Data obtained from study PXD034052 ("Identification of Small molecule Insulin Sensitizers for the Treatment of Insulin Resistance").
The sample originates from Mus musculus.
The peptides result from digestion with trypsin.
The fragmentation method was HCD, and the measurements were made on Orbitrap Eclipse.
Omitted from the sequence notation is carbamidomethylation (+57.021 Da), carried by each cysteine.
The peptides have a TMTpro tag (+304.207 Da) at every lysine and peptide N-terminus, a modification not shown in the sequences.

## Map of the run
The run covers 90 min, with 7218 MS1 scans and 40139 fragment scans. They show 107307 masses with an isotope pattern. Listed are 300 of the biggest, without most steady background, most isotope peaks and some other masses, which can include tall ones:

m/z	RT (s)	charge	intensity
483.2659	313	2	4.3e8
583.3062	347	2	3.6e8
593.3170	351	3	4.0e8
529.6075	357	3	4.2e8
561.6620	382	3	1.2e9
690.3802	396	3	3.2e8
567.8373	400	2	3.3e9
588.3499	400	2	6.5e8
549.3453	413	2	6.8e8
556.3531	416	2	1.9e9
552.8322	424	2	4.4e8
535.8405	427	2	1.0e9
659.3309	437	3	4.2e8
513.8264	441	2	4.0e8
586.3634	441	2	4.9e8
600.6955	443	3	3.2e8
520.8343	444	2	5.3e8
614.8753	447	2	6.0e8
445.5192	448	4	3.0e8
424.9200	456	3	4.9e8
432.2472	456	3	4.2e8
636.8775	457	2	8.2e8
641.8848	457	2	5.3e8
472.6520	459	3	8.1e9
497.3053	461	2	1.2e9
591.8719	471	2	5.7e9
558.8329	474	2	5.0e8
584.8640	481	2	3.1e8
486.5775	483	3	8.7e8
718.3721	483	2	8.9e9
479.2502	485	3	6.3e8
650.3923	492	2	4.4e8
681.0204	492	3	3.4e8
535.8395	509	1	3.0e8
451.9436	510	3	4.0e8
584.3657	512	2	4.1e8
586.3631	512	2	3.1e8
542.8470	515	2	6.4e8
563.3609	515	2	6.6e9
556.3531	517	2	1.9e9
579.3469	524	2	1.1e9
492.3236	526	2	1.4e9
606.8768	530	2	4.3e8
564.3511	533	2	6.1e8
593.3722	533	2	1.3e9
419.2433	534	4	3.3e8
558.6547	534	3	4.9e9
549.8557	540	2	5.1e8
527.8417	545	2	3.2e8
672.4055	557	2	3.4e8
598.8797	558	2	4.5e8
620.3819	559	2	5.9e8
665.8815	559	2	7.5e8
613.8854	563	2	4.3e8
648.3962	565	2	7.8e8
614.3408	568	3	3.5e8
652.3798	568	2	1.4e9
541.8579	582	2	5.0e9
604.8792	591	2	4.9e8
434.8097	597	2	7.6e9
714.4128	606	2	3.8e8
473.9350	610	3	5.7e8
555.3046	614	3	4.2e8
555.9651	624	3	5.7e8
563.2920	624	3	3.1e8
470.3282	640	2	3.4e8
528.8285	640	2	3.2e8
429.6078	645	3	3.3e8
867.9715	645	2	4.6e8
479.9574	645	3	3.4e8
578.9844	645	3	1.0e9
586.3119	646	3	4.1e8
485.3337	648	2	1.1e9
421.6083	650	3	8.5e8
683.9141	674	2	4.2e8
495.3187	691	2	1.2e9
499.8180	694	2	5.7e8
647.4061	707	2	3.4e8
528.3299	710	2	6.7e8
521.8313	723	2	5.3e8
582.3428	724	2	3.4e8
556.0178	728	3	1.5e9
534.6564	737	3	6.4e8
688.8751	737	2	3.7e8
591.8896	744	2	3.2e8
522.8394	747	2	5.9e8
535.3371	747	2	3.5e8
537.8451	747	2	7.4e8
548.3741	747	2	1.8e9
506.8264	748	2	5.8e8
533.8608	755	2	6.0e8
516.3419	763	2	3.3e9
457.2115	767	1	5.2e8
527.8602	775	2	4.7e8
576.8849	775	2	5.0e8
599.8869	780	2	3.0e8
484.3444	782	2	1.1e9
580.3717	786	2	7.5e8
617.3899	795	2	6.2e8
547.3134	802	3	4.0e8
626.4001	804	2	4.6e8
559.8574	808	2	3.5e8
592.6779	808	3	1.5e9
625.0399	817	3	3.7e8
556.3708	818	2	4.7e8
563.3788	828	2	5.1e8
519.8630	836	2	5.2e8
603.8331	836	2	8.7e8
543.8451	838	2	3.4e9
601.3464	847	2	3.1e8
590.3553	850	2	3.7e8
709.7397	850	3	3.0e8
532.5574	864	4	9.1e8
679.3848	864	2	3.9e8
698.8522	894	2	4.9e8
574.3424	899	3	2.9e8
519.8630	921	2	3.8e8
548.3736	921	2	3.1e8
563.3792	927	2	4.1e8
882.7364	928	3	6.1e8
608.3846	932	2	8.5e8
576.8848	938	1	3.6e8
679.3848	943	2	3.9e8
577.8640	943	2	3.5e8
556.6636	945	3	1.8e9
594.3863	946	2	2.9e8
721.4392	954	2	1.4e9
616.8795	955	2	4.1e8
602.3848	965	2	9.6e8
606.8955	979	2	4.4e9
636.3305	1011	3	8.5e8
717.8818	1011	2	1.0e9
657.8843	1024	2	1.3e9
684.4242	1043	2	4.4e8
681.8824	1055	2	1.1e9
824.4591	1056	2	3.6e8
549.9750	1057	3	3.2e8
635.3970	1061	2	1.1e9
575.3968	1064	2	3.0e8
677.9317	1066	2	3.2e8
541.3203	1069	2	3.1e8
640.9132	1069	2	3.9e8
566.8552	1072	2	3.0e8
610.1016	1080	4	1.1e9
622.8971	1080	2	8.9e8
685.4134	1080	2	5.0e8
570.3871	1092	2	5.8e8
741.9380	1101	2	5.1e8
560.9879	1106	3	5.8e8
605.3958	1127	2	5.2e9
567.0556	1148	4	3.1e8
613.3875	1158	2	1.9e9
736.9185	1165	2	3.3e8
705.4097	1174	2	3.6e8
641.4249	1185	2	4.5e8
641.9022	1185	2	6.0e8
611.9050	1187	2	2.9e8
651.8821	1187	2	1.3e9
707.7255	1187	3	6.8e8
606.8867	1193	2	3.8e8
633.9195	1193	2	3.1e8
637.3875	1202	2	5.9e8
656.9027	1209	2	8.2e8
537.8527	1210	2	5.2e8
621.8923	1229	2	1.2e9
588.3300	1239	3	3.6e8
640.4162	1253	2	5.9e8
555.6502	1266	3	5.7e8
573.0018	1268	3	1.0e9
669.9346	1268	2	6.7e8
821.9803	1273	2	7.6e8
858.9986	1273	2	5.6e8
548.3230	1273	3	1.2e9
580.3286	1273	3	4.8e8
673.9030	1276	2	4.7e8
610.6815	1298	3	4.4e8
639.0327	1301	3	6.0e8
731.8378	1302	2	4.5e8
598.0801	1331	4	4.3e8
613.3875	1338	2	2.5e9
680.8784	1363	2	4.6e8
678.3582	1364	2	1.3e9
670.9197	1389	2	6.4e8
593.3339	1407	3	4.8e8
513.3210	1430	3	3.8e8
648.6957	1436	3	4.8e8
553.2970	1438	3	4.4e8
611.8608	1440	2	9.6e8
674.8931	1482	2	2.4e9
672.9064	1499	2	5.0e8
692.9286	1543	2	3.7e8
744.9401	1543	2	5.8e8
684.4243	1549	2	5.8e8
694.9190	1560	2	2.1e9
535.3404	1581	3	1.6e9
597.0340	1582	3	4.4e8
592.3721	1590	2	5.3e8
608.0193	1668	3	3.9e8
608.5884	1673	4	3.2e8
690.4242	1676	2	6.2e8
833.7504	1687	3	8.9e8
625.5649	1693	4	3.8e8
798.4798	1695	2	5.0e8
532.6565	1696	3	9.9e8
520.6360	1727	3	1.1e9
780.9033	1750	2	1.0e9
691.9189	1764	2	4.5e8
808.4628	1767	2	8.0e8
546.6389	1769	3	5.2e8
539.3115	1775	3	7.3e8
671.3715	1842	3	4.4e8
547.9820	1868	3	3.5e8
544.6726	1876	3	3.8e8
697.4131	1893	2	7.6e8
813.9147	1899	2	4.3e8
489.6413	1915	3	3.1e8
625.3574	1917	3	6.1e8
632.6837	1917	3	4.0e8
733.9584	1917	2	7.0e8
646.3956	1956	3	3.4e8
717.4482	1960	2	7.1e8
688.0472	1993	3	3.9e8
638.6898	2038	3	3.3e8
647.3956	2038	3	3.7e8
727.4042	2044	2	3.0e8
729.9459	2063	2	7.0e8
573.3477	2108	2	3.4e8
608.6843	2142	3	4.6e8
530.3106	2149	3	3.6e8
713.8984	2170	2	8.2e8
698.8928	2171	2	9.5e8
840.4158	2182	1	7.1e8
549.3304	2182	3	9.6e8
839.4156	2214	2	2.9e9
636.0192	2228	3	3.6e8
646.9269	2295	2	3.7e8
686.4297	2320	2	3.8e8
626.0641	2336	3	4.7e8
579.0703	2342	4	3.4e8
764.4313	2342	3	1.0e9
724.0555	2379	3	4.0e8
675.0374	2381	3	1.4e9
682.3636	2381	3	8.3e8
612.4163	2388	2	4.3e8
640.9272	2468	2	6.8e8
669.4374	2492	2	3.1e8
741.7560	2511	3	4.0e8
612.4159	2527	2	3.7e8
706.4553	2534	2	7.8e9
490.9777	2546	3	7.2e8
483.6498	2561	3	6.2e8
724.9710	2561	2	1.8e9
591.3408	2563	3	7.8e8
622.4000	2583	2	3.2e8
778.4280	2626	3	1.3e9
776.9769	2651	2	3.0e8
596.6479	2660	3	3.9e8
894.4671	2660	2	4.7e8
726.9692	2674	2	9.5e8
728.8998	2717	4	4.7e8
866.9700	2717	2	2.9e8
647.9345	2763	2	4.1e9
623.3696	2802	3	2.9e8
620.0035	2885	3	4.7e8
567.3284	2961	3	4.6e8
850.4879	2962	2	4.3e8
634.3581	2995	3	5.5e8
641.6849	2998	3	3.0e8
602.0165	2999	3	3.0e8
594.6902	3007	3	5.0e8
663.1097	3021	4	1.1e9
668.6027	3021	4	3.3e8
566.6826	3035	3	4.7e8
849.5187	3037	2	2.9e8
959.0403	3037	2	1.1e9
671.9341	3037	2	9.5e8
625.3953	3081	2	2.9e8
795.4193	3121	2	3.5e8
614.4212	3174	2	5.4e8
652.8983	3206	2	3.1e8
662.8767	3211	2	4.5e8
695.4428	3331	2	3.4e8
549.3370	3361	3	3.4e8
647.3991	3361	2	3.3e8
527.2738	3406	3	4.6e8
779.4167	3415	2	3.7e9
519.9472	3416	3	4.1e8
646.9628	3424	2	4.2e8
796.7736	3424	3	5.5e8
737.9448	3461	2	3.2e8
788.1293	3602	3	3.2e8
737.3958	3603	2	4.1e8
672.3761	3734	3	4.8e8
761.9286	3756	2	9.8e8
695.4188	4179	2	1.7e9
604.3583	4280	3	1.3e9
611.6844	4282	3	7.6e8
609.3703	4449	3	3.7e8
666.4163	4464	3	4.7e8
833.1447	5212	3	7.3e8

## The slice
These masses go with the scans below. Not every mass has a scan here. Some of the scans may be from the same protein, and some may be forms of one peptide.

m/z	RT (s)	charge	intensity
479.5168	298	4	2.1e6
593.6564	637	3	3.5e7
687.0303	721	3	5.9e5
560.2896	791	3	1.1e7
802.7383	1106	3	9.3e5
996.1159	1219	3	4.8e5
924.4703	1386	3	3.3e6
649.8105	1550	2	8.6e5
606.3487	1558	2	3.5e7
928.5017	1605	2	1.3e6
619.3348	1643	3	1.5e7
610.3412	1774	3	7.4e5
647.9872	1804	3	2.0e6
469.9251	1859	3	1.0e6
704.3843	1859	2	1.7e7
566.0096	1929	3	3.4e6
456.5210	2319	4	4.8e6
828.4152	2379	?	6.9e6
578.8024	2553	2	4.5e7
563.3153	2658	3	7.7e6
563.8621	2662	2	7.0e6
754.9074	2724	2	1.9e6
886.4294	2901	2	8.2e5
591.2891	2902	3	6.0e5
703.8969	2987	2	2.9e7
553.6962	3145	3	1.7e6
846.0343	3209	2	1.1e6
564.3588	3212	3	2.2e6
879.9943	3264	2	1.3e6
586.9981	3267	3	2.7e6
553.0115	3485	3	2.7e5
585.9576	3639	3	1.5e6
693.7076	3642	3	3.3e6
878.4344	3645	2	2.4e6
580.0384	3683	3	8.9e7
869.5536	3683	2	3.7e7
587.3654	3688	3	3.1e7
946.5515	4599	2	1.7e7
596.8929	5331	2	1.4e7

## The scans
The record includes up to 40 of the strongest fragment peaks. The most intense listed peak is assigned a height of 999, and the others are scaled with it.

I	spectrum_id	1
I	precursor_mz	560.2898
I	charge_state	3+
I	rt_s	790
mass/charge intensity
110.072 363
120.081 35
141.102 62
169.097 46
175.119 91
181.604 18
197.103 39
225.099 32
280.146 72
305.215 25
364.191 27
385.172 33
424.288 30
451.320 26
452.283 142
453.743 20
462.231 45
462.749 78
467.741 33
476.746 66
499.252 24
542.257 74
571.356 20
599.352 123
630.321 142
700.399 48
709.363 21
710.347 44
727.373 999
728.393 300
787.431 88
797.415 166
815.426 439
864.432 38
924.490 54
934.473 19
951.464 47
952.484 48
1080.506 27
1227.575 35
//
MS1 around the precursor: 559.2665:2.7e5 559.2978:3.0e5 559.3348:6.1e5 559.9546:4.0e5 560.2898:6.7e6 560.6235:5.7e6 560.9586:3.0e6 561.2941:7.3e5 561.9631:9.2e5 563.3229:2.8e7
Top candidate: FFESHPAPSAER - 99%
Peak annotations: 727.373 y7, 815.426 b4, 110.072 imm H, 728.393 b3, 797.415 b4-H2O, 630.321 y6, 452.283 b1, 599.352 b2, 175.119 y1, 787.431 a4, 542.257 y5-NH3, 280.146 y5++, 476.746 b5++, 141.102 internal PA-CO, 924.490 a5, 700.399 a3, 952.484 b5, 951.464 y9, 169.097 internal PA, 462.231 y4, 710.347 y7-NH3, 197.103 internal SH-CO, 864.432 y8, 1227.575 y11, 120.081 imm F, 385.172 internal PSAE, 467.741 b5-H2O++, 225.099 internal SH, 424.288 a1, 1080.506 y10, 364.191 y7++, 305.215 whole tag, 709.363 y7-H2O, 571.356 a2, 934.473 b5-H2O

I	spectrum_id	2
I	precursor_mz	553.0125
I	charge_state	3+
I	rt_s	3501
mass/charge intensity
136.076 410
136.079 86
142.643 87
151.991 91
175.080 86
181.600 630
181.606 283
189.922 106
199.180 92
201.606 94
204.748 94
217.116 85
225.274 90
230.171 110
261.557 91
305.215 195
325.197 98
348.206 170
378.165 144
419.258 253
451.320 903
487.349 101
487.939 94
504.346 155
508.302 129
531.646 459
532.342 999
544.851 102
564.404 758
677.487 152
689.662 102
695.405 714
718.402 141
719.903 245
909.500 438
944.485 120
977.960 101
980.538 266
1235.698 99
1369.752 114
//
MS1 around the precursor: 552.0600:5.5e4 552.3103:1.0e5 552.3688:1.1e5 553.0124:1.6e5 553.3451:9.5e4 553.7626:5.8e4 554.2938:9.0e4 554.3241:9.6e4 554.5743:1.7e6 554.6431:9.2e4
Top candidate: NIYVDALLK - 99%
Peak annotations: 532.342 b2, 451.320 y1, 564.404 y2, 695.405 b3, 909.500 b5, 136.076 imm Y, 980.538 b6, 419.258 b1, 305.215 whole tag, 504.346 a2, 677.487 y3, 378.165 internal YVD

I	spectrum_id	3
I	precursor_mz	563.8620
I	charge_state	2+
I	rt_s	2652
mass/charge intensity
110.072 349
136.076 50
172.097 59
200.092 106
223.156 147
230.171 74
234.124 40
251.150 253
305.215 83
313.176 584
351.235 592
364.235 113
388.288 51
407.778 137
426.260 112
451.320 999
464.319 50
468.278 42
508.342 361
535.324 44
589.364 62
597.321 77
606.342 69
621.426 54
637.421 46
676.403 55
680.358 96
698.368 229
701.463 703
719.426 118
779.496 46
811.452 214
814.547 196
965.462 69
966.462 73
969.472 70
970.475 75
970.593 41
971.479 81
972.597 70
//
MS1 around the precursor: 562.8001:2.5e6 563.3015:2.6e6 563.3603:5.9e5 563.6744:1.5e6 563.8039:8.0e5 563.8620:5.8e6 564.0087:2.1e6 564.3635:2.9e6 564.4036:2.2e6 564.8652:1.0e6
Top candidate: no reliable match

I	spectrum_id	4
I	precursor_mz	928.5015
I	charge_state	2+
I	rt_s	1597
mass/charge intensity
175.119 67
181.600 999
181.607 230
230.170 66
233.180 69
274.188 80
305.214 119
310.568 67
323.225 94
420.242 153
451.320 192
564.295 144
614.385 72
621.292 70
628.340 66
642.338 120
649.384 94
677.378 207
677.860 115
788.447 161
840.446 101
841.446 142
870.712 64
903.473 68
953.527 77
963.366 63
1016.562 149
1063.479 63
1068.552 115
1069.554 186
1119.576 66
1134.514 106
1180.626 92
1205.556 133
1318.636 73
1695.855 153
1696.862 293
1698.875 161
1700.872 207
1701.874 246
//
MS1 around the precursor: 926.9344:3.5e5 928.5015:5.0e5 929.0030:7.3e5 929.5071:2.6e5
Top candidate: DSGIYLDSSYK - 99%
Peak annotations: 677.378 b4, 451.320 y1, 788.447 y4, 420.242 b1, 1016.562 y6, 564.295 b3, 305.214 whole tag, 1068.552 b7, 840.446 b5, 649.384 a4, 953.527 b6, 614.385 y2, 903.473 y5

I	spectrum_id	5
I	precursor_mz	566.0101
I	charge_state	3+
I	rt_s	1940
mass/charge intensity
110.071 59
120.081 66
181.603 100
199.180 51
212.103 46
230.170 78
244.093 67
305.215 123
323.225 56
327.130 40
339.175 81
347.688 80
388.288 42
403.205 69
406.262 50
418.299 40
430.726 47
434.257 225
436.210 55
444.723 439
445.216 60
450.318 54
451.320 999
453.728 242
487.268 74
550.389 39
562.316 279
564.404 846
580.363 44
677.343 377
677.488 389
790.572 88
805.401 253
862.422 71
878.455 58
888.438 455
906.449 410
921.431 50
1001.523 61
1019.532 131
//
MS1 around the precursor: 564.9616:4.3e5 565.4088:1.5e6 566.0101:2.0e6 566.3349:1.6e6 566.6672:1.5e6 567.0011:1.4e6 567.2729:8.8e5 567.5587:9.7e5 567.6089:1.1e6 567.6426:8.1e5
Top candidate: EQDQTLLLK - 99%
Peak annotations: 451.320 y1, 564.404 y2, 888.438 b5-H2O, 906.449 b5, 677.488 y3, 677.343 b3, 562.316 b2, 805.401 b4, 434.257 b1, 1019.532 b6, 305.215 whole tag, 790.572 y4, 244.093 internal QD, 1001.523 b6-H2O, 878.455 a5, 406.262 a1

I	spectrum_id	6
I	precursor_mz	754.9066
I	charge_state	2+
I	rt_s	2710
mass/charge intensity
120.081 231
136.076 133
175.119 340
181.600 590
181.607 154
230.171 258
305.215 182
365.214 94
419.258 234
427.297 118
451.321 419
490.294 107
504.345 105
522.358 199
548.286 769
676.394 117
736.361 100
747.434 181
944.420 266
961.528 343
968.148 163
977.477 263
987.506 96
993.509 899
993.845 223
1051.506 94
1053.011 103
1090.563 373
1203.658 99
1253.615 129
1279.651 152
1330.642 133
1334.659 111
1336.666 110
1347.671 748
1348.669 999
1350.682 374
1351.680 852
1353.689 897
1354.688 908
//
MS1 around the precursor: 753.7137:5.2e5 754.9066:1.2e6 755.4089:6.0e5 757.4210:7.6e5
Top candidate: NLGSAVDELMR - 99%
Peak annotations: 548.286 y4, 1090.563 b8, 961.528 b7, 175.119 y1, 977.477 y9, 419.258 b1, 305.215 whole tag, 747.434 b5, 676.394 b4, 504.345 a2, 1203.658 b9

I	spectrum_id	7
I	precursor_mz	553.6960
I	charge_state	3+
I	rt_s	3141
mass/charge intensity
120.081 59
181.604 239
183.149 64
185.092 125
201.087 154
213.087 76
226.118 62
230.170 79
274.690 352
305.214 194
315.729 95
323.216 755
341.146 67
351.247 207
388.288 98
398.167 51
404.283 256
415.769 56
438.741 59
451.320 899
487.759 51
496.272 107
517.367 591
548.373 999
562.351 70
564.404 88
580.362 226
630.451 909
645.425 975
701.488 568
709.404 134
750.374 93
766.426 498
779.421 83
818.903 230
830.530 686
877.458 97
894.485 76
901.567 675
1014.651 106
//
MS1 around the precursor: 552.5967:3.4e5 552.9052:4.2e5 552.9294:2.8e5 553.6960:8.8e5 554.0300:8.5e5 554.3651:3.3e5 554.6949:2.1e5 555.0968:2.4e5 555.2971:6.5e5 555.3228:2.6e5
Top candidate: VIIAEALPPK - 99%
Peak annotations: 548.373 y2, 645.425 y3, 630.451 b3, 451.320 y1, 323.216 y3++, 830.530 b5, 901.567 b6, 517.367 b2, 701.488 b4, 274.690 y2++, 404.283 b1, 305.214 whole tag, 201.087 internal AE, 1014.651 b7

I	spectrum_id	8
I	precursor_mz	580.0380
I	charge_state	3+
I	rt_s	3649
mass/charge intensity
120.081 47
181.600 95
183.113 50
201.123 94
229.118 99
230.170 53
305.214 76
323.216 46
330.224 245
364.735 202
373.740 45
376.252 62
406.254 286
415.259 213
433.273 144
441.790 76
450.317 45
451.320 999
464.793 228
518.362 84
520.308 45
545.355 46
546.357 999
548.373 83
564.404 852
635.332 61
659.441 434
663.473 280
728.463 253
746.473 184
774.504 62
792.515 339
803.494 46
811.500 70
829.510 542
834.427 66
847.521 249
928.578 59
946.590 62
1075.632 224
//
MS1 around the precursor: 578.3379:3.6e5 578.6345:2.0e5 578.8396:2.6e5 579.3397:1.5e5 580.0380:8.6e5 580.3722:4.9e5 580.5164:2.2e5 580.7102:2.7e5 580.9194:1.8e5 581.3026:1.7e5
Top candidate: AGIISTVEVLK - 99%
Peak annotations: 451.320 y1, 546.357 b3, 564.404 y2, 829.510 b6-H2O, 659.441 b4, 792.515 y4, 663.473 y3, 728.463 b5-H2O, 847.521 b6, 1075.632 b8, 415.259 b2-H2O, 746.473 b5, 433.273 b2, 229.118 internal VE, 201.123 internal IS, 518.362 a3, 305.214 whole tag, 774.504 y4-H2O, 946.590 b7, 376.252 b1, 928.578 b7-H2O, 183.113 internal IS-H2O

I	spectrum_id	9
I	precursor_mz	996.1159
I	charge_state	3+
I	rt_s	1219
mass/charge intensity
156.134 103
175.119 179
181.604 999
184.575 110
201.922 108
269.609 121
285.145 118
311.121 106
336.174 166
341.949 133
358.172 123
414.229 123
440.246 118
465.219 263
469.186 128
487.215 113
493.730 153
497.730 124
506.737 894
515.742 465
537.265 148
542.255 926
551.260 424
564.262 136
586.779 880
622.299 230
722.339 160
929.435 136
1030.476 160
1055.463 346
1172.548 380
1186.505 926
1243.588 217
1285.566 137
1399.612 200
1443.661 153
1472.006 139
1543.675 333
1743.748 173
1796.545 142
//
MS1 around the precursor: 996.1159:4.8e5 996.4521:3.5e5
Top candidate: HDNEETAAAAEGSNVMSTEEATFDR - 99%
Peak annotations: 1186.505 y10, 542.255 b7-H2O++, 506.737 b6-H2O++, 586.779 b8++, 515.742 b6++, 551.260 b7++, 1172.548 b8, 1055.463 y9, 1543.675 y14, 465.219 b5++, 622.299 b9++, 1243.588 b9, 1399.612 y12, 175.119 y1, 1743.748 y16, 336.174 b3++, 1030.476 b6, 722.339 b11++, 1443.661 b11, 1285.566 y11, 929.435 b5, 358.172 internal GSNV

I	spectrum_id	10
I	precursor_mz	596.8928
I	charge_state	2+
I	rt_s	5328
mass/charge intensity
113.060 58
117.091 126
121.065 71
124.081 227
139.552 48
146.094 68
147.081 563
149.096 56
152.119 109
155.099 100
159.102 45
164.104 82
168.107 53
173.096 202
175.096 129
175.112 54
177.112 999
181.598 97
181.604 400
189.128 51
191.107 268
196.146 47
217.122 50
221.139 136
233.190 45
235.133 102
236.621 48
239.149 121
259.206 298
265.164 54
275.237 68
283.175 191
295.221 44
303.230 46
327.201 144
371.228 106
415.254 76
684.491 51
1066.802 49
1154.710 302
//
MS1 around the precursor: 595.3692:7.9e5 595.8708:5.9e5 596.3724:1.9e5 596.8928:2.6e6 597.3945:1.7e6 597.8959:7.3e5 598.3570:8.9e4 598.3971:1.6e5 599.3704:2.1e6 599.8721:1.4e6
Top candidate: none found

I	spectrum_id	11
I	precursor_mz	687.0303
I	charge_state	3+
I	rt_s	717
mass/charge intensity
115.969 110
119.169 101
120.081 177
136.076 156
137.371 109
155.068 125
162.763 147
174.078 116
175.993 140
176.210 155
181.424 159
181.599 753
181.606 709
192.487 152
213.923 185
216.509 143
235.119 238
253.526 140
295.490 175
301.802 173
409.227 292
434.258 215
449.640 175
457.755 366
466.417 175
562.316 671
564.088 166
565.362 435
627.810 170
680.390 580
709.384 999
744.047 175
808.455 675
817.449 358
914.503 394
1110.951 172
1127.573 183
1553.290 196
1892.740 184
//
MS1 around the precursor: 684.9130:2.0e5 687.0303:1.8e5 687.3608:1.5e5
Top candidate: EQFVYSSPHDNK - 99%
Peak annotations: 709.384 b3, 808.455 b4, 562.316 b2, 680.390 y3, 565.362 y2, 914.503 y5, 457.755 y5++, 817.449 y4, 409.227 y4++, 235.119 internal PH, 434.258 b1, 1127.573 b7-H2O, 120.081 imm F, 136.076 imm Y

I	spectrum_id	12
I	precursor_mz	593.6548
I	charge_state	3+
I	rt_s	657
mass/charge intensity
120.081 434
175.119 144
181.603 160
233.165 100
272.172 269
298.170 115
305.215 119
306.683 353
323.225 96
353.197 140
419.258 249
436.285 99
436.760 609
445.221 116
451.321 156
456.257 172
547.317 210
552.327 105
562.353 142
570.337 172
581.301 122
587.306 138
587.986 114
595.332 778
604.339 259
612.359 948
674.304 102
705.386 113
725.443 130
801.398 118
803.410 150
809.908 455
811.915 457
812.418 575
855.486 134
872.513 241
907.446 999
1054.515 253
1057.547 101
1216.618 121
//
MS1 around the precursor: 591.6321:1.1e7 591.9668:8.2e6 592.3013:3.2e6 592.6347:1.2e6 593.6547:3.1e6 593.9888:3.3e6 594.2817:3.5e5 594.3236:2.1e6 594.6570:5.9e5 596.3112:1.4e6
Top candidate: NQGTSDFLPSRPR - 99%
Peak annotations: 907.446 b6, 612.359 y5, 595.332 y5-NH3, 436.760 y7++, 120.081 imm F, 306.683 y5++, 272.172 y2, 604.339 b3, 1054.515 b7, 419.258 b1, 872.513 y7, 547.317 b2, 175.119 y1, 587.306 b3-NH3, 855.486 y7-NH3, 725.443 y6, 305.215 whole tag, 298.170 y5-NH3++, 705.386 b4, 1057.547 y9-NH3

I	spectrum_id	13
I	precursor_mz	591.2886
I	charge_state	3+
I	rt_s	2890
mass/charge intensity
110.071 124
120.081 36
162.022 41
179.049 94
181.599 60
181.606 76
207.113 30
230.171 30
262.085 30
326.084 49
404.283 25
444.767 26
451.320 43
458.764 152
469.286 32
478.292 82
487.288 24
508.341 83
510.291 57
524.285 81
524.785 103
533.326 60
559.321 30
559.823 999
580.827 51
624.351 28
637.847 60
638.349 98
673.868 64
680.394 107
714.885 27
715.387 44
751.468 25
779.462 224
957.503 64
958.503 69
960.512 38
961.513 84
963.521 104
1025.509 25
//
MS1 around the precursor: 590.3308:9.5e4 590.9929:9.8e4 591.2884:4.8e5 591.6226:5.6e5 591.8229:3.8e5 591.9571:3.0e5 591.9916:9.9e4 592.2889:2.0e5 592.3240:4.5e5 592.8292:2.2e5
Top candidate: VEFVHMLNATM[+15.9949]C - 99%
Peak annotations: 779.462 b4, 458.764 b5++, 110.071 imm H, 680.394 b3, 524.785 b6++ M+1, 179.049 y1, 524.285 b6++, 637.847 b8++, 533.326 b2, 580.827 b7++, 326.084 y2, 715.387 b10-H2O++ M+1, 120.081 imm F, 262.085 y2-CH4SO, 714.885 b10-H2O++, 404.283 b1, 751.468 a4

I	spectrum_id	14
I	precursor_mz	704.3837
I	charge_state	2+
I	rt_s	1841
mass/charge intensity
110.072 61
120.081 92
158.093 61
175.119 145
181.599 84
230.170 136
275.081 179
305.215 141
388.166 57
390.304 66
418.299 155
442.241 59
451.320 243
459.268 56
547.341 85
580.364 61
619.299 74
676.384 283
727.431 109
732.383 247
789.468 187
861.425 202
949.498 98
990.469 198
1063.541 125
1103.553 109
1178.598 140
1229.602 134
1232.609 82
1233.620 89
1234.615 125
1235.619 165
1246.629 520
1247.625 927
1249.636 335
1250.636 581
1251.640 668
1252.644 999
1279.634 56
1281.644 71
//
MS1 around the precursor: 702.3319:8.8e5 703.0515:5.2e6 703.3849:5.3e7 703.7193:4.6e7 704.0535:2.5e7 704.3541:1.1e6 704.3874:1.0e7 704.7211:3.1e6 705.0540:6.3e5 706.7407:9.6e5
Top candidate: LEEICNLGR - 99%
Peak annotations: 676.384 b3, 732.383 y6, 861.425 y7, 990.469 y8, 789.468 b4, 418.299 b1, 175.119 y1, 305.215 whole tag, 1063.541 b6, 949.498 b5, 547.341 b2, 619.299 y5, 390.304 a1, 158.093 y1-NH3, 442.241 y4-NH3, 388.166 internal ICN, 459.268 y4

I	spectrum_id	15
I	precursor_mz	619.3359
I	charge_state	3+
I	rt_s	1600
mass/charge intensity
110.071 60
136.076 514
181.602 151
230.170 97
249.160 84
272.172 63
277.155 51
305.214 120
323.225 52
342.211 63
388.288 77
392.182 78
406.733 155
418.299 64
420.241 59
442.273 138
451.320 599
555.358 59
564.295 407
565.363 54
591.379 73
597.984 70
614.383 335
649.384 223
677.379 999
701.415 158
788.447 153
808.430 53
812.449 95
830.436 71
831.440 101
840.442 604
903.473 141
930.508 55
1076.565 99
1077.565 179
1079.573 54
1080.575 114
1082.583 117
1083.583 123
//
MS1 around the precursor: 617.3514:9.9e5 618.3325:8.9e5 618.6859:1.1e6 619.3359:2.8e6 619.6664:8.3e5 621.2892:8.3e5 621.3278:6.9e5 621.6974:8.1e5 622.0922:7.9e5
The same neutral mass as scan 4, in a different charge state and at about the same time. Shared peaks include scan 4's b1, b3, b4, b5, y1, y2, y4 and y5.
Top candidate: DSGIYLDSSYK - 99%
Peak annotations: 677.379 b4, 840.442 b5, 451.320 y1, 136.076 imm Y, 564.295 b3, 614.383 y2, 649.384 a4, 701.415 y3, 788.447 y4, 903.473 y5, 305.214 whole tag, 812.449 a5, 249.160 internal IY-CO, 392.182 internal YLD, 420.241 b1, 277.155 internal IY

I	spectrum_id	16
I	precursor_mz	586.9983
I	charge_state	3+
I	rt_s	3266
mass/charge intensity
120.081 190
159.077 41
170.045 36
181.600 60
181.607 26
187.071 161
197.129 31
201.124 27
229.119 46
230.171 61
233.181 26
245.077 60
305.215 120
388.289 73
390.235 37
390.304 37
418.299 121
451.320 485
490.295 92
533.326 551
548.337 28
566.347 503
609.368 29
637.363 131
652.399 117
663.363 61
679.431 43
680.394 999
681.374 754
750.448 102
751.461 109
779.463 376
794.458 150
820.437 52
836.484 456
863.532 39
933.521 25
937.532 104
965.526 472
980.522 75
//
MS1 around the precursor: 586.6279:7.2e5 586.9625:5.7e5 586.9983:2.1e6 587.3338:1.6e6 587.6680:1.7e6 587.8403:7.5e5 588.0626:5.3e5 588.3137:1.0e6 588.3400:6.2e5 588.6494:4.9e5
Top candidate: IDFVGELN[+0.9840]DK - 99%
Peak annotations: 680.394 b3, 681.374 y3, 533.326 b2, 566.347 y2, 451.320 y1, 965.526 b6, 836.484 b5, 779.463 b4, 120.081 imm F, 187.071 internal GE, 794.458 y4, 418.299 b1, 305.215 whole tag, 652.399 a3, 937.532 a6, 980.522 y6, 663.363 y3-H2O, 229.119 internal LN[+0.9840], 159.077 internal GE-CO, 390.304 a1, 548.337 y2-H2O, 201.124 internal LN[+0.9840]-CO

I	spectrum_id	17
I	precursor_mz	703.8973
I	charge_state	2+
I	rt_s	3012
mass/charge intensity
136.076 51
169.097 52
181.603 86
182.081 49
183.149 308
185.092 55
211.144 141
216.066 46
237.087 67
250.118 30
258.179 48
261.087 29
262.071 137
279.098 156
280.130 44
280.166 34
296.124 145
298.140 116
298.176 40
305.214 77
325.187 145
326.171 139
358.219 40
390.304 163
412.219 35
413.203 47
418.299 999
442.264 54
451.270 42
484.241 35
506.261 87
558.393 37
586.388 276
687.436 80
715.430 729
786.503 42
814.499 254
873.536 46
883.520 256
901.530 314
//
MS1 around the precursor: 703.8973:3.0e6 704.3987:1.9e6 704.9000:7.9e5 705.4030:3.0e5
Top candidate: LPAEVSPINY - 99%
Peak annotations: 418.299 b1, 715.430 b4, 901.530 b6, 183.149 internal PI-CO, 586.388 b3, 883.520 b6-H2O, 814.499 b5, 390.304 a1, 279.098 y2-NH3, 325.187 internal PIN, 296.124 y2, 211.144 internal PI, 298.140 internal PAE, 506.261 y4, 687.436 a4, 305.214 whole tag, 185.092 internal SP, 169.097 internal PA, 136.076 imm Y, 182.081 y1, 413.203 internal EVSP, 873.536 a6, 280.130 internal PAE-H2O, 786.503 a5, 298.176 internal SPI, 558.393 a3, 412.219 internal SPIN, 484.241 internal PAEVS, 280.166 internal SPI-H2O

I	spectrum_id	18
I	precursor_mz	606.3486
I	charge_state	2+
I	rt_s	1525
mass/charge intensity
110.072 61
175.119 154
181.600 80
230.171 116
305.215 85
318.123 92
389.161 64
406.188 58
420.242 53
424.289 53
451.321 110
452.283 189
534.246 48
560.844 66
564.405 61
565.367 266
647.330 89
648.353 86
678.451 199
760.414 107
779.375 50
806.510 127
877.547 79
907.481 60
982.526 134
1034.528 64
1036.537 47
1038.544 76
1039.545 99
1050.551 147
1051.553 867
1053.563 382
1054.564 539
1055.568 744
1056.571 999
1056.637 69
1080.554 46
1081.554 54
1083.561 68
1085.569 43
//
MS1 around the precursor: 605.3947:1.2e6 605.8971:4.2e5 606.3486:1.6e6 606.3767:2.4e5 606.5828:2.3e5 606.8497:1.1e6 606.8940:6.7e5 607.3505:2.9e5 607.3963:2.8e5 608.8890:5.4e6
Top candidate: FIIQACR - 99%
Peak annotations: 565.367 b2, 678.451 b3, 452.283 b1, 175.119 y1, 806.510 b4, 760.414 y6, 318.123 y2-NH3, 647.330 y5, 305.215 whole tag, 877.547 b5, 389.161 y3-NH3, 406.188 y3, 424.289 a1, 534.246 y4

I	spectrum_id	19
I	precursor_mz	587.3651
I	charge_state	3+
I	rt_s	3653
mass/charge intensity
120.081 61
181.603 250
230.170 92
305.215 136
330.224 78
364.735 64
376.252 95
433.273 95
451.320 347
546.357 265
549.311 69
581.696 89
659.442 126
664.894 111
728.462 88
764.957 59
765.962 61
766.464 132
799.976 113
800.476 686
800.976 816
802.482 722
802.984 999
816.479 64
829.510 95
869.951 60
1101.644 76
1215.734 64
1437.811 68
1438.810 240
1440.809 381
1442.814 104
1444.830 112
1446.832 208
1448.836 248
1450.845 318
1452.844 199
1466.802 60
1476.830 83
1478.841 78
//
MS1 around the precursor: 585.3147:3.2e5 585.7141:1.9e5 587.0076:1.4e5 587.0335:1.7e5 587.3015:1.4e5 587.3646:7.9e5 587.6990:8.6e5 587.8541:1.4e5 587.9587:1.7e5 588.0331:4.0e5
Relative to scan 8, this peptide measures about 21.98 Da heavier. Recurring here: that scan's b1, b2, b3, b4 and y1.
Top candidate: AGIISTVEVLK plus a sodium ion in place of a proton (+21.982 Da), site not determined - 90%
Peak annotations: 451.320 y1, 546.357 b3, 305.215 whole tag, 659.442 b4, 376.252 b1, 829.510 b6-H2O, 433.273 b2, 728.462 b5-H2O, 1101.644 y7

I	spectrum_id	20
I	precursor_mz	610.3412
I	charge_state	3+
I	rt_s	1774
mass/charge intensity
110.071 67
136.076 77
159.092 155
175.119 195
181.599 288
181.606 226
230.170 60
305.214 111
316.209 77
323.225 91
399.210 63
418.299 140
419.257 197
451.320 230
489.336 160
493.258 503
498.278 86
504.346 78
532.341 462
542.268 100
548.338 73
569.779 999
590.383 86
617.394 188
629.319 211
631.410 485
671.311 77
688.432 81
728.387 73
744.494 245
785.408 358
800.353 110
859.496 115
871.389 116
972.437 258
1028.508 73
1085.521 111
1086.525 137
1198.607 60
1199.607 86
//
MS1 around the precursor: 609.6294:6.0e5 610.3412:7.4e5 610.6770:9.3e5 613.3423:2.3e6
Top candidate: NLVLLTAEEHTER - 99%
Peak annotations: 631.410 b3, 532.341 b2, 972.437 y8, 744.494 b4, 419.257 b1, 175.119 y1, 1086.525 y9 M+1, 871.389 y7, 1085.521 y9, 305.214 whole tag, 800.353 y6, 542.268 y4, 1199.607 y10 M+1, 504.346 a2, 671.311 y5, 110.071 imm H, 1198.607 y10

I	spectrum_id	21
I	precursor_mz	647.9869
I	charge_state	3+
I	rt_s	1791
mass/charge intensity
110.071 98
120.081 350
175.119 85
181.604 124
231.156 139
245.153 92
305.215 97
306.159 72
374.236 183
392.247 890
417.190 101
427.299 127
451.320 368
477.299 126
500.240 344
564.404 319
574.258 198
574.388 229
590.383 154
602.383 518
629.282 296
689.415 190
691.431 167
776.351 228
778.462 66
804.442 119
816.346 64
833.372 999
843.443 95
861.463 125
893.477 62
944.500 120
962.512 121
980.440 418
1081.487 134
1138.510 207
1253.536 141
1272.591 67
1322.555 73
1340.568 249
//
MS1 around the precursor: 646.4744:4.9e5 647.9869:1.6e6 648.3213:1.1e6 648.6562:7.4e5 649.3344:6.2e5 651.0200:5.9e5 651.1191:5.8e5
Top candidate: SPISN[+0.9840]GTFGFEGHMR - 99%
Peak annotations: 833.372 y7, 392.247 b1, 602.383 b3, 980.440 y8, 120.081 imm F, 500.240 y4, 629.282 y5, 1340.568 y12, 574.388 a3, 776.351 y6, 1138.510 y10, 689.415 b4, 1253.536 y11, 1081.487 y9, 861.463 b6, 962.512 b7, 944.500 b7-H2O, 804.442 b5, 417.190 y7++, 110.071 imm H, 305.215 whole tag, 175.119 y1, 1322.555 y12-H2O, 306.159 y2, 816.346 y7-NH3

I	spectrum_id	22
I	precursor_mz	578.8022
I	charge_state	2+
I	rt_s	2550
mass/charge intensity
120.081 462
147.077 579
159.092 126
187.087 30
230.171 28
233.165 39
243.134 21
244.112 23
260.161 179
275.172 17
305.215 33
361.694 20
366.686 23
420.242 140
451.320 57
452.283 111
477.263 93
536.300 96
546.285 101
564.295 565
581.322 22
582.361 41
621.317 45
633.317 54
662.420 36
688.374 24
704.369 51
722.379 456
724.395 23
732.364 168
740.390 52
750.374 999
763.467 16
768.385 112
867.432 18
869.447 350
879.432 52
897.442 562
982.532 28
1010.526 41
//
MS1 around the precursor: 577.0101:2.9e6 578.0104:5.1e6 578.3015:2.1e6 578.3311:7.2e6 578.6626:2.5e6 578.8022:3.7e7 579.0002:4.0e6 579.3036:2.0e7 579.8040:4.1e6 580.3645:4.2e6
Top candidate: DGSWFIQ - 99%
Peak annotations: 750.374 b4, 147.077 y1, 564.295 b3, 897.442 b5, 120.081 imm F, 722.379 a4, 869.447 a5, 260.161 y2, 732.364 b4-H2O, 420.242 b1, 159.092 imm W, 546.285 b3-H2O, 536.300 a3, 477.263 b2, 879.432 b5-H2O, 1010.526 b6, 305.215 whole tag, 982.532 a6, 243.134 y2-NH3

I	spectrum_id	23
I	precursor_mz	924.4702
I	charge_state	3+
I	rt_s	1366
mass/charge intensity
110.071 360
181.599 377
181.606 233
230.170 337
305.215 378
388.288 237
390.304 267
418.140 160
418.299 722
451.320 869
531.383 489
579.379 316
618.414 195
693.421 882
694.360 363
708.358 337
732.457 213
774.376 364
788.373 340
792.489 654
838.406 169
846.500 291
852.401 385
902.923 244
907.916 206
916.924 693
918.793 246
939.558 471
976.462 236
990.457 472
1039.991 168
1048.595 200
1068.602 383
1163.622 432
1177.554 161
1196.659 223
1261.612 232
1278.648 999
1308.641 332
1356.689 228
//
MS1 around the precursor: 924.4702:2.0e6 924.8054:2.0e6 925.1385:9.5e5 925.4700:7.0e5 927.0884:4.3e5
Top candidate: ILSNNTTDDHCQEFVNQK - 99%
Peak annotations: 1278.648 b9, 693.421 y3, 451.320 y1, 418.299 b1, 916.924 b13++, 792.489 y4, 531.383 b2, 990.457 b14++, 939.558 y5, 1163.622 b8, 852.401 b12++, 1068.602 y6, 305.215 whole tag, 110.071 imm H, 788.373 b11++, 708.358 b10++, 579.379 y2, 846.500 b5, 390.304 a1, 918.793 precursor-NH3+++, 1261.612 b9-NH3, 1356.689 y8, 1196.659 y7, 732.457 b4, 907.916 b13-H2O++, 1048.595 b7, 618.414 b3, 1039.991 b15++, 1177.554 y17++, 418.140 internal CQE

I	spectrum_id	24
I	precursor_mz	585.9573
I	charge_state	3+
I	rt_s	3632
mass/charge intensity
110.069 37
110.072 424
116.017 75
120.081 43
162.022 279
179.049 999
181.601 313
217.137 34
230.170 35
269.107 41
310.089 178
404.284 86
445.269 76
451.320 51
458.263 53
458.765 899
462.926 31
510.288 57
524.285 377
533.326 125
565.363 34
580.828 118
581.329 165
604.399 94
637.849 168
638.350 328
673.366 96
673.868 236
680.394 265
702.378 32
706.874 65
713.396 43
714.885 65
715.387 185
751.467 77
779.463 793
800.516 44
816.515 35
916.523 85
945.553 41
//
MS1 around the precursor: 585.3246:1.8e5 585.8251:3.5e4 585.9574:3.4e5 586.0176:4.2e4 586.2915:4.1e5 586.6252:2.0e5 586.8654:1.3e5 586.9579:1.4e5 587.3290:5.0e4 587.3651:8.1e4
Relative to scan 13, the neutral mass is about 15.99 Da lighter. Recurring here: scan 13's b2, b3, b4, b5++, b6++, b7++, b8++ and y1. Shifted by that mass: that scan's y2 to 310.089.
Top candidate: VEFVHMLNATMC - 99%
Peak annotations: 179.049 y1, 458.765 b5++, 779.463 b4, 110.072 imm H, 524.285 b6++, 680.394 b3, 310.089 y2, 637.849 b8++, 581.329 b7++ M+1, 533.326 b2, 580.828 b7++, 673.366 b9++, 404.284 b1, 916.523 b5, 751.467 a4, 714.885 b10-H2O++, 120.081 imm F, 269.107 internal HM

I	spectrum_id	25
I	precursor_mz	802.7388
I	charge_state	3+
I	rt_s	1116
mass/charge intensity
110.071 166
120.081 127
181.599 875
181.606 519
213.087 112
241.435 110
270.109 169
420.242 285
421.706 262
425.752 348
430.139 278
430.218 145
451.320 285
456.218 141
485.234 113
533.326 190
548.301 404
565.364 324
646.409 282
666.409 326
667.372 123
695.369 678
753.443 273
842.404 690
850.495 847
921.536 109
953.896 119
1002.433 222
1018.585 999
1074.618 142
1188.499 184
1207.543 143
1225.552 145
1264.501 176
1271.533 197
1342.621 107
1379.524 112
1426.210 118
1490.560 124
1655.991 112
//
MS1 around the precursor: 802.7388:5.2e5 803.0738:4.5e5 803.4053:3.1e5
Top candidate: DQFM[+15.9949]CGETVPAPSTNK - 99%
Peak annotations: 1018.585 y7, 850.495 y5, 842.404 b4, 695.369 b3, 548.301 b2, 425.752 y5++, 666.409 y3, 565.364 y2, 451.320 y1, 420.242 b1, 753.443 y4, 1002.433 b5, 1271.533 b8-H2O, 1188.499 b7, 1225.552 b8-CH4SO, 120.081 imm F, 667.372 a3, 921.536 y6

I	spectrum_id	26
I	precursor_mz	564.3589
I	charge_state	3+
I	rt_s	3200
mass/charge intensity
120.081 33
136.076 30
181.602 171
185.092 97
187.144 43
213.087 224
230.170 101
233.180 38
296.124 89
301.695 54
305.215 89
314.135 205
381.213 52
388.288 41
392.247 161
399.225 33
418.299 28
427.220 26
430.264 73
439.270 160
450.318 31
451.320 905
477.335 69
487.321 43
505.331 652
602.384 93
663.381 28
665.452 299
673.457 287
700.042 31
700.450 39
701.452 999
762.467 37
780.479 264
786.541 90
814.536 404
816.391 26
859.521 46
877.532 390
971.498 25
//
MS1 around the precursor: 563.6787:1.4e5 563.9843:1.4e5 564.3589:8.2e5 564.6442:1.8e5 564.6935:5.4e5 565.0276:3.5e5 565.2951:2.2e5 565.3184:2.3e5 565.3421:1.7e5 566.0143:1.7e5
Top candidate: SLPVIPDTIK - 99%
Peak annotations: 701.452 b4, 451.320 y1, 505.331 b2, 814.536 b5, 877.532 y5, 665.452 y3, 673.457 a4, 780.479 y4, 213.087 internal PD, 314.135 internal PDT, 392.247 b1, 439.270 y5++, 185.092 internal PD-CO, 602.384 b3, 786.541 a5, 296.124 internal PDT-H2O, 305.215 whole tag, 430.264 y5-H2O++, 477.335 a2, 859.521 y5-H2O, 487.321 b2-H2O, 762.467 y4-H2O, 427.220 internal IPDT

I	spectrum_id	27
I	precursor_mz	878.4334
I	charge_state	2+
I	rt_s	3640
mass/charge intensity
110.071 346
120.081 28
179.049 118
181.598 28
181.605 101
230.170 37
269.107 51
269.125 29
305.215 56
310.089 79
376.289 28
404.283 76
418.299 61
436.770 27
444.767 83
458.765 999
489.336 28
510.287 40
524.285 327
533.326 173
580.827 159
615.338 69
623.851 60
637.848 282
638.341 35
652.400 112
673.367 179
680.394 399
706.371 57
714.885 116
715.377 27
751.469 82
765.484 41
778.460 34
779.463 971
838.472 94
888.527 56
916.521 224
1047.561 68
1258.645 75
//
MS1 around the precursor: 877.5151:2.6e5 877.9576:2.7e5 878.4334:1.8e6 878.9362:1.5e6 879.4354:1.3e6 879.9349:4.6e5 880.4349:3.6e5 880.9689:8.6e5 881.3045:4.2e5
Same neutral mass as scan 24, at another charge and at about the same time. Shared peaks include that scan's b4, b5, b6++, b7++, b8++, b9++, y1 and y2.
Top candidate: VEFVHMLNATMC - 99%
Peak annotations: 779.463 b4, 680.394 b3, 110.071 imm H, 524.285 b6++, 637.848 b8++, 916.521 b5, 673.367 b9++, 533.326 b2, 580.827 b7++, 179.049 y1, 714.885 b10-H2O++, 652.400 a3, 751.469 a4, 310.089 y2, 404.283 b1, 1047.561 b6, 305.215 whole tag, 888.527 a5, 269.107 internal HM, 376.289 a1, 120.081 imm F, 715.377 b10-NH3++

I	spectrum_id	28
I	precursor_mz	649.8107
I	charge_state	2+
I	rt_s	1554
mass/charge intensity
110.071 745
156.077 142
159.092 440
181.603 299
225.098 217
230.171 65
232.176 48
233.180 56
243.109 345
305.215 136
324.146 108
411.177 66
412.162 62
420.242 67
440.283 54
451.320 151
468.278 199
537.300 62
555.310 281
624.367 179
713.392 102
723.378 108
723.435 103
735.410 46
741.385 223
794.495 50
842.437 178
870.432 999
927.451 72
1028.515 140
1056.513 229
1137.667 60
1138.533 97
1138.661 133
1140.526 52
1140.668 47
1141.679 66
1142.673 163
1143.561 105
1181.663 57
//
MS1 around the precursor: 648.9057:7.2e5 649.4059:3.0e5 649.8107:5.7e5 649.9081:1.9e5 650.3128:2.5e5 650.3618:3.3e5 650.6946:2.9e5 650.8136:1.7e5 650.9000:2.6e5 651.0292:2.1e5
Top candidate: YSWEWHS - 95%
Peak annotations: 870.432 b4, 110.071 imm H, 159.092 imm W, 243.109 y2, 555.310 b2, 1056.513 b5, 741.385 b3, 225.098 y2-H2O, 468.278 b1, 842.437 a4, 1028.515 a5, 305.215 whole tag, 723.378 b3-H2O, 324.146 internal WH, 713.392 a3, 411.177 y3-H2O, 537.300 b2-H2O, 440.283 a1

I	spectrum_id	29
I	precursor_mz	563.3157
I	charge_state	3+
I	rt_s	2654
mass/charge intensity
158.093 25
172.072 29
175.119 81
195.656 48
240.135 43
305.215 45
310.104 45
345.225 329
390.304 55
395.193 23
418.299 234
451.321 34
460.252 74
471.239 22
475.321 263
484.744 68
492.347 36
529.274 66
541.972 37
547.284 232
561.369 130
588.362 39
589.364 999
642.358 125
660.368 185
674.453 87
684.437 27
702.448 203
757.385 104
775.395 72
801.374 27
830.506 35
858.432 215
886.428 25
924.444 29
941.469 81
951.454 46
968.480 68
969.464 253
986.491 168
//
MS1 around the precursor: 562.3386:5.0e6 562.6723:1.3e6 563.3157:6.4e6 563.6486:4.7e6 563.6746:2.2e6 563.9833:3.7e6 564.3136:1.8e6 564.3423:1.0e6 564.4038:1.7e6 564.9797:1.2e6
Top candidate: none found

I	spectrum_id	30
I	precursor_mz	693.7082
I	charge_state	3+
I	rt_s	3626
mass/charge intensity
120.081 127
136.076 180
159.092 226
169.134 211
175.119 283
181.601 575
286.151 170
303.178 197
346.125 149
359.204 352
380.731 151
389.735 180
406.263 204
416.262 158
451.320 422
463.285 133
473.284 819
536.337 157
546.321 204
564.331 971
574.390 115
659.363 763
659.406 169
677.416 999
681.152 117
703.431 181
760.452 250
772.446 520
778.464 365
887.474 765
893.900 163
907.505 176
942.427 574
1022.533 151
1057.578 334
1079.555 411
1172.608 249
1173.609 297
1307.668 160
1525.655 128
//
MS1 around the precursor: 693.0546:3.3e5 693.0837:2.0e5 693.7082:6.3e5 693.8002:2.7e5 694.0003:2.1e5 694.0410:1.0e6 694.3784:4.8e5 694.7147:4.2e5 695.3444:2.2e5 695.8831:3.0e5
Top candidate: TGTLTEDGLDLWGIQR - 99%
Peak annotations: 677.416 b4, 564.331 b3, 473.284 y4, 887.474 y7, 659.363 y5, 772.446 y6, 1079.555 b8, 778.464 b5, 1057.578 y9, 1173.609 y10 M+1, 175.119 y1, 760.452 b5-H2O, 1172.608 y10, 159.092 imm W, 406.263 b1, 546.321 b3-H2O, 303.178 y2, 907.505 b6, 286.151 y2-NH3, 659.406 b4-H2O, 1307.668 b10, 416.262 y3, 536.337 a3, 1022.533 b7, 346.125 internal TED, 463.285 b2

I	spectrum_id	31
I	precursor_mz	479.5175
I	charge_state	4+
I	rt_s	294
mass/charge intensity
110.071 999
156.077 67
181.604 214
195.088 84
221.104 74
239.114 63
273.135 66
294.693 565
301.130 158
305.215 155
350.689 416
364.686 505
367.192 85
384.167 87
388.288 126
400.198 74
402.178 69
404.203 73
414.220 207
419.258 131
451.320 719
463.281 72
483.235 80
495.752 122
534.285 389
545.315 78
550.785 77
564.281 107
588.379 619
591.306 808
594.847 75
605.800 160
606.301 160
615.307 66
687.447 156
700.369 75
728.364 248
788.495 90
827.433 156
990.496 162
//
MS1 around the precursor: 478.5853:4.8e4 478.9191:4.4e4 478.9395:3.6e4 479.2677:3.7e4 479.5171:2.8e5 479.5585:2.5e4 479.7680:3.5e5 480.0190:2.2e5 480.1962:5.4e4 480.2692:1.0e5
Top candidate: NDGHVYHTVHK - 99%
Peak annotations: 110.071 imm H, 591.306 b3, 451.320 y1, 588.379 y2, 294.693 y2++, 364.686 b4++, 534.285 b2, 728.364 b4, 414.220 b5++, 990.496 b6, 606.301 b8-H2O++ M+1, 605.800 b8-H2O++, 301.130 internal YH, 827.433 b5, 687.447 y3, 305.215 whole tag, 419.258 b1, 495.752 b6++, 564.281 b7++, 788.495 y4, 384.167 internal YHT-H2O, 195.088 internal GH, 700.369 a4, 400.198 internal HVY, 221.104 internal HT-H2O, 463.281 y5++, 402.178 internal YHT, 273.135 internal YH-CO, 239.114 internal HT

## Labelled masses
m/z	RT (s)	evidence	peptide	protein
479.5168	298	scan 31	NDGHVYHTVHK	Slc20a2
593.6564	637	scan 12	NQGTSDFLPSRPR	Lox
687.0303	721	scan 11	EQFVYSSPHDNK	Sars1
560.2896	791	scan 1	FFESHPAPSAER	Npepps
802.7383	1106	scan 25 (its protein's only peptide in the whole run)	DQFM[+15.9949]CGETVPAPSTNK	Dph3 (rests on one peptide)
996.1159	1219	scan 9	HDNEETAAAAEGSNVMSTEEATFDR	Vps50
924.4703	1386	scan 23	ILSNNTTDDHCQEFVNQK	Huwe1
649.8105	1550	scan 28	YSWEWHS	Lox
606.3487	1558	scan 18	FIIQACR	Casp3 (or a close relative)
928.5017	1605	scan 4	DSGIYLDSSYK	Casp3
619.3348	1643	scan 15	DSGIYLDSSYK	Casp3
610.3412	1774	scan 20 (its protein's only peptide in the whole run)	NLVLLTAEEHTER	Ifnar1 (rests on one peptide)
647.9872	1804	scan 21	SPISN[+0.9840]GTFGFEGHMR	Slc20a2
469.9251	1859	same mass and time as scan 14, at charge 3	LEEICNLGR	Huwe1
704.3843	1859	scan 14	LEEICNLGR	Huwe1
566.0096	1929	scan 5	EQDQTLLLK	Clasp1
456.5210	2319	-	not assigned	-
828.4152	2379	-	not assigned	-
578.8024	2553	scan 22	DGSWFIQ	Casp3
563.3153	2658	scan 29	not assigned	-
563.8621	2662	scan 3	not assigned	-
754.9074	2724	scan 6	NLGSAVDELMR	Huwe1
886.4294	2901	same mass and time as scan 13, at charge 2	VEFVHMLNATM[+15.9949]C	Sars1
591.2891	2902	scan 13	VEFVHMLNATM[+15.9949]C	Sars1
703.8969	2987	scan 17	LPAEVSPINY	Npepps
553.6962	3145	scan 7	VIIAEALPPK	Atp13a3
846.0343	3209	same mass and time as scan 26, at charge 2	SLPVIPDTIK	Huwe1
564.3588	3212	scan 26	SLPVIPDTIK	Huwe1
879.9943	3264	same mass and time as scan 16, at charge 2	IDFVGELN[+0.9840]DK	Npepps
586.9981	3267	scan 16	IDFVGELN[+0.9840]DK	Npepps
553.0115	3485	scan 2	NIYVDALLK	Vps50
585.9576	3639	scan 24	VEFVHMLNATMC	Sars1
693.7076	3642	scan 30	TGTLTEDGLDLWGIQR	Atp13a3
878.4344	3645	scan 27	VEFVHMLNATMC	Sars1
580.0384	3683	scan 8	AGIISTVEVLK	Npepps
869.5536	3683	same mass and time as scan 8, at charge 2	AGIISTVEVLK	Npepps
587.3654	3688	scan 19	AGIISTVEVLK with a sodium ion in place of a proton (+21.982 Da) (unlocalised)	Npepps
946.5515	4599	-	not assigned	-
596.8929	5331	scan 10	not assigned	-

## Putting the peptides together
- Scans 1, 8, 16, 17 and 19: 4 peptides of Puromycin-sensitive aminopeptidase (Npepps, Q11011). These scans cover residues 55-64, 147-156, 629-639 and 872-883 of its 920 residues.
- Scans 2 and 9: 2 peptides of Syndetin (Vps50, Q8CI71). These scans cover residues 349-373 and 813-821 of its 964 residues.
- Scans 4, 15, 18 and 22: 3 peptides of Caspase-3 (Casp3, P70677). These scans cover residues 28-38, 158-164 and 211-217 of its 277 residues. 1 of the peptides could also come from a close relative.
- Scans 6, 14, 23 and 26: 4 peptides of E3 ubiquitin-protein ligase HUWE1 (Huwe1, Q7TMY8). These scans cover residues 658-668, 685-693, 780-797 and 1934-1943 of its 4377 residues.
- Scans 7 and 30: 2 peptides of Polyamine-transporting ATPase 13A3 (Atp13a3, Q5XF89). These scans cover residues 496-511 and 767-776 of its 1219 residues.
- Scans 11, 13, 24 and 27: 2 peptides of Serine--tRNA ligase, cytoplasmic (Sars1, P26638). These scans cover residues 325-336 and 420-431 of its 512 residues.
- Scans 12 and 28: 2 peptides of Protein-lysine 6-oxidase (Lox, P28301). These scans cover residues 265-284 of its 411 residues.
- Scans 21 and 31: 2 peptides of Sodium-dependent phosphate transporter 2 (Slc20a2, Q80UP8). These scans cover residues 324-349 of its 656 residues.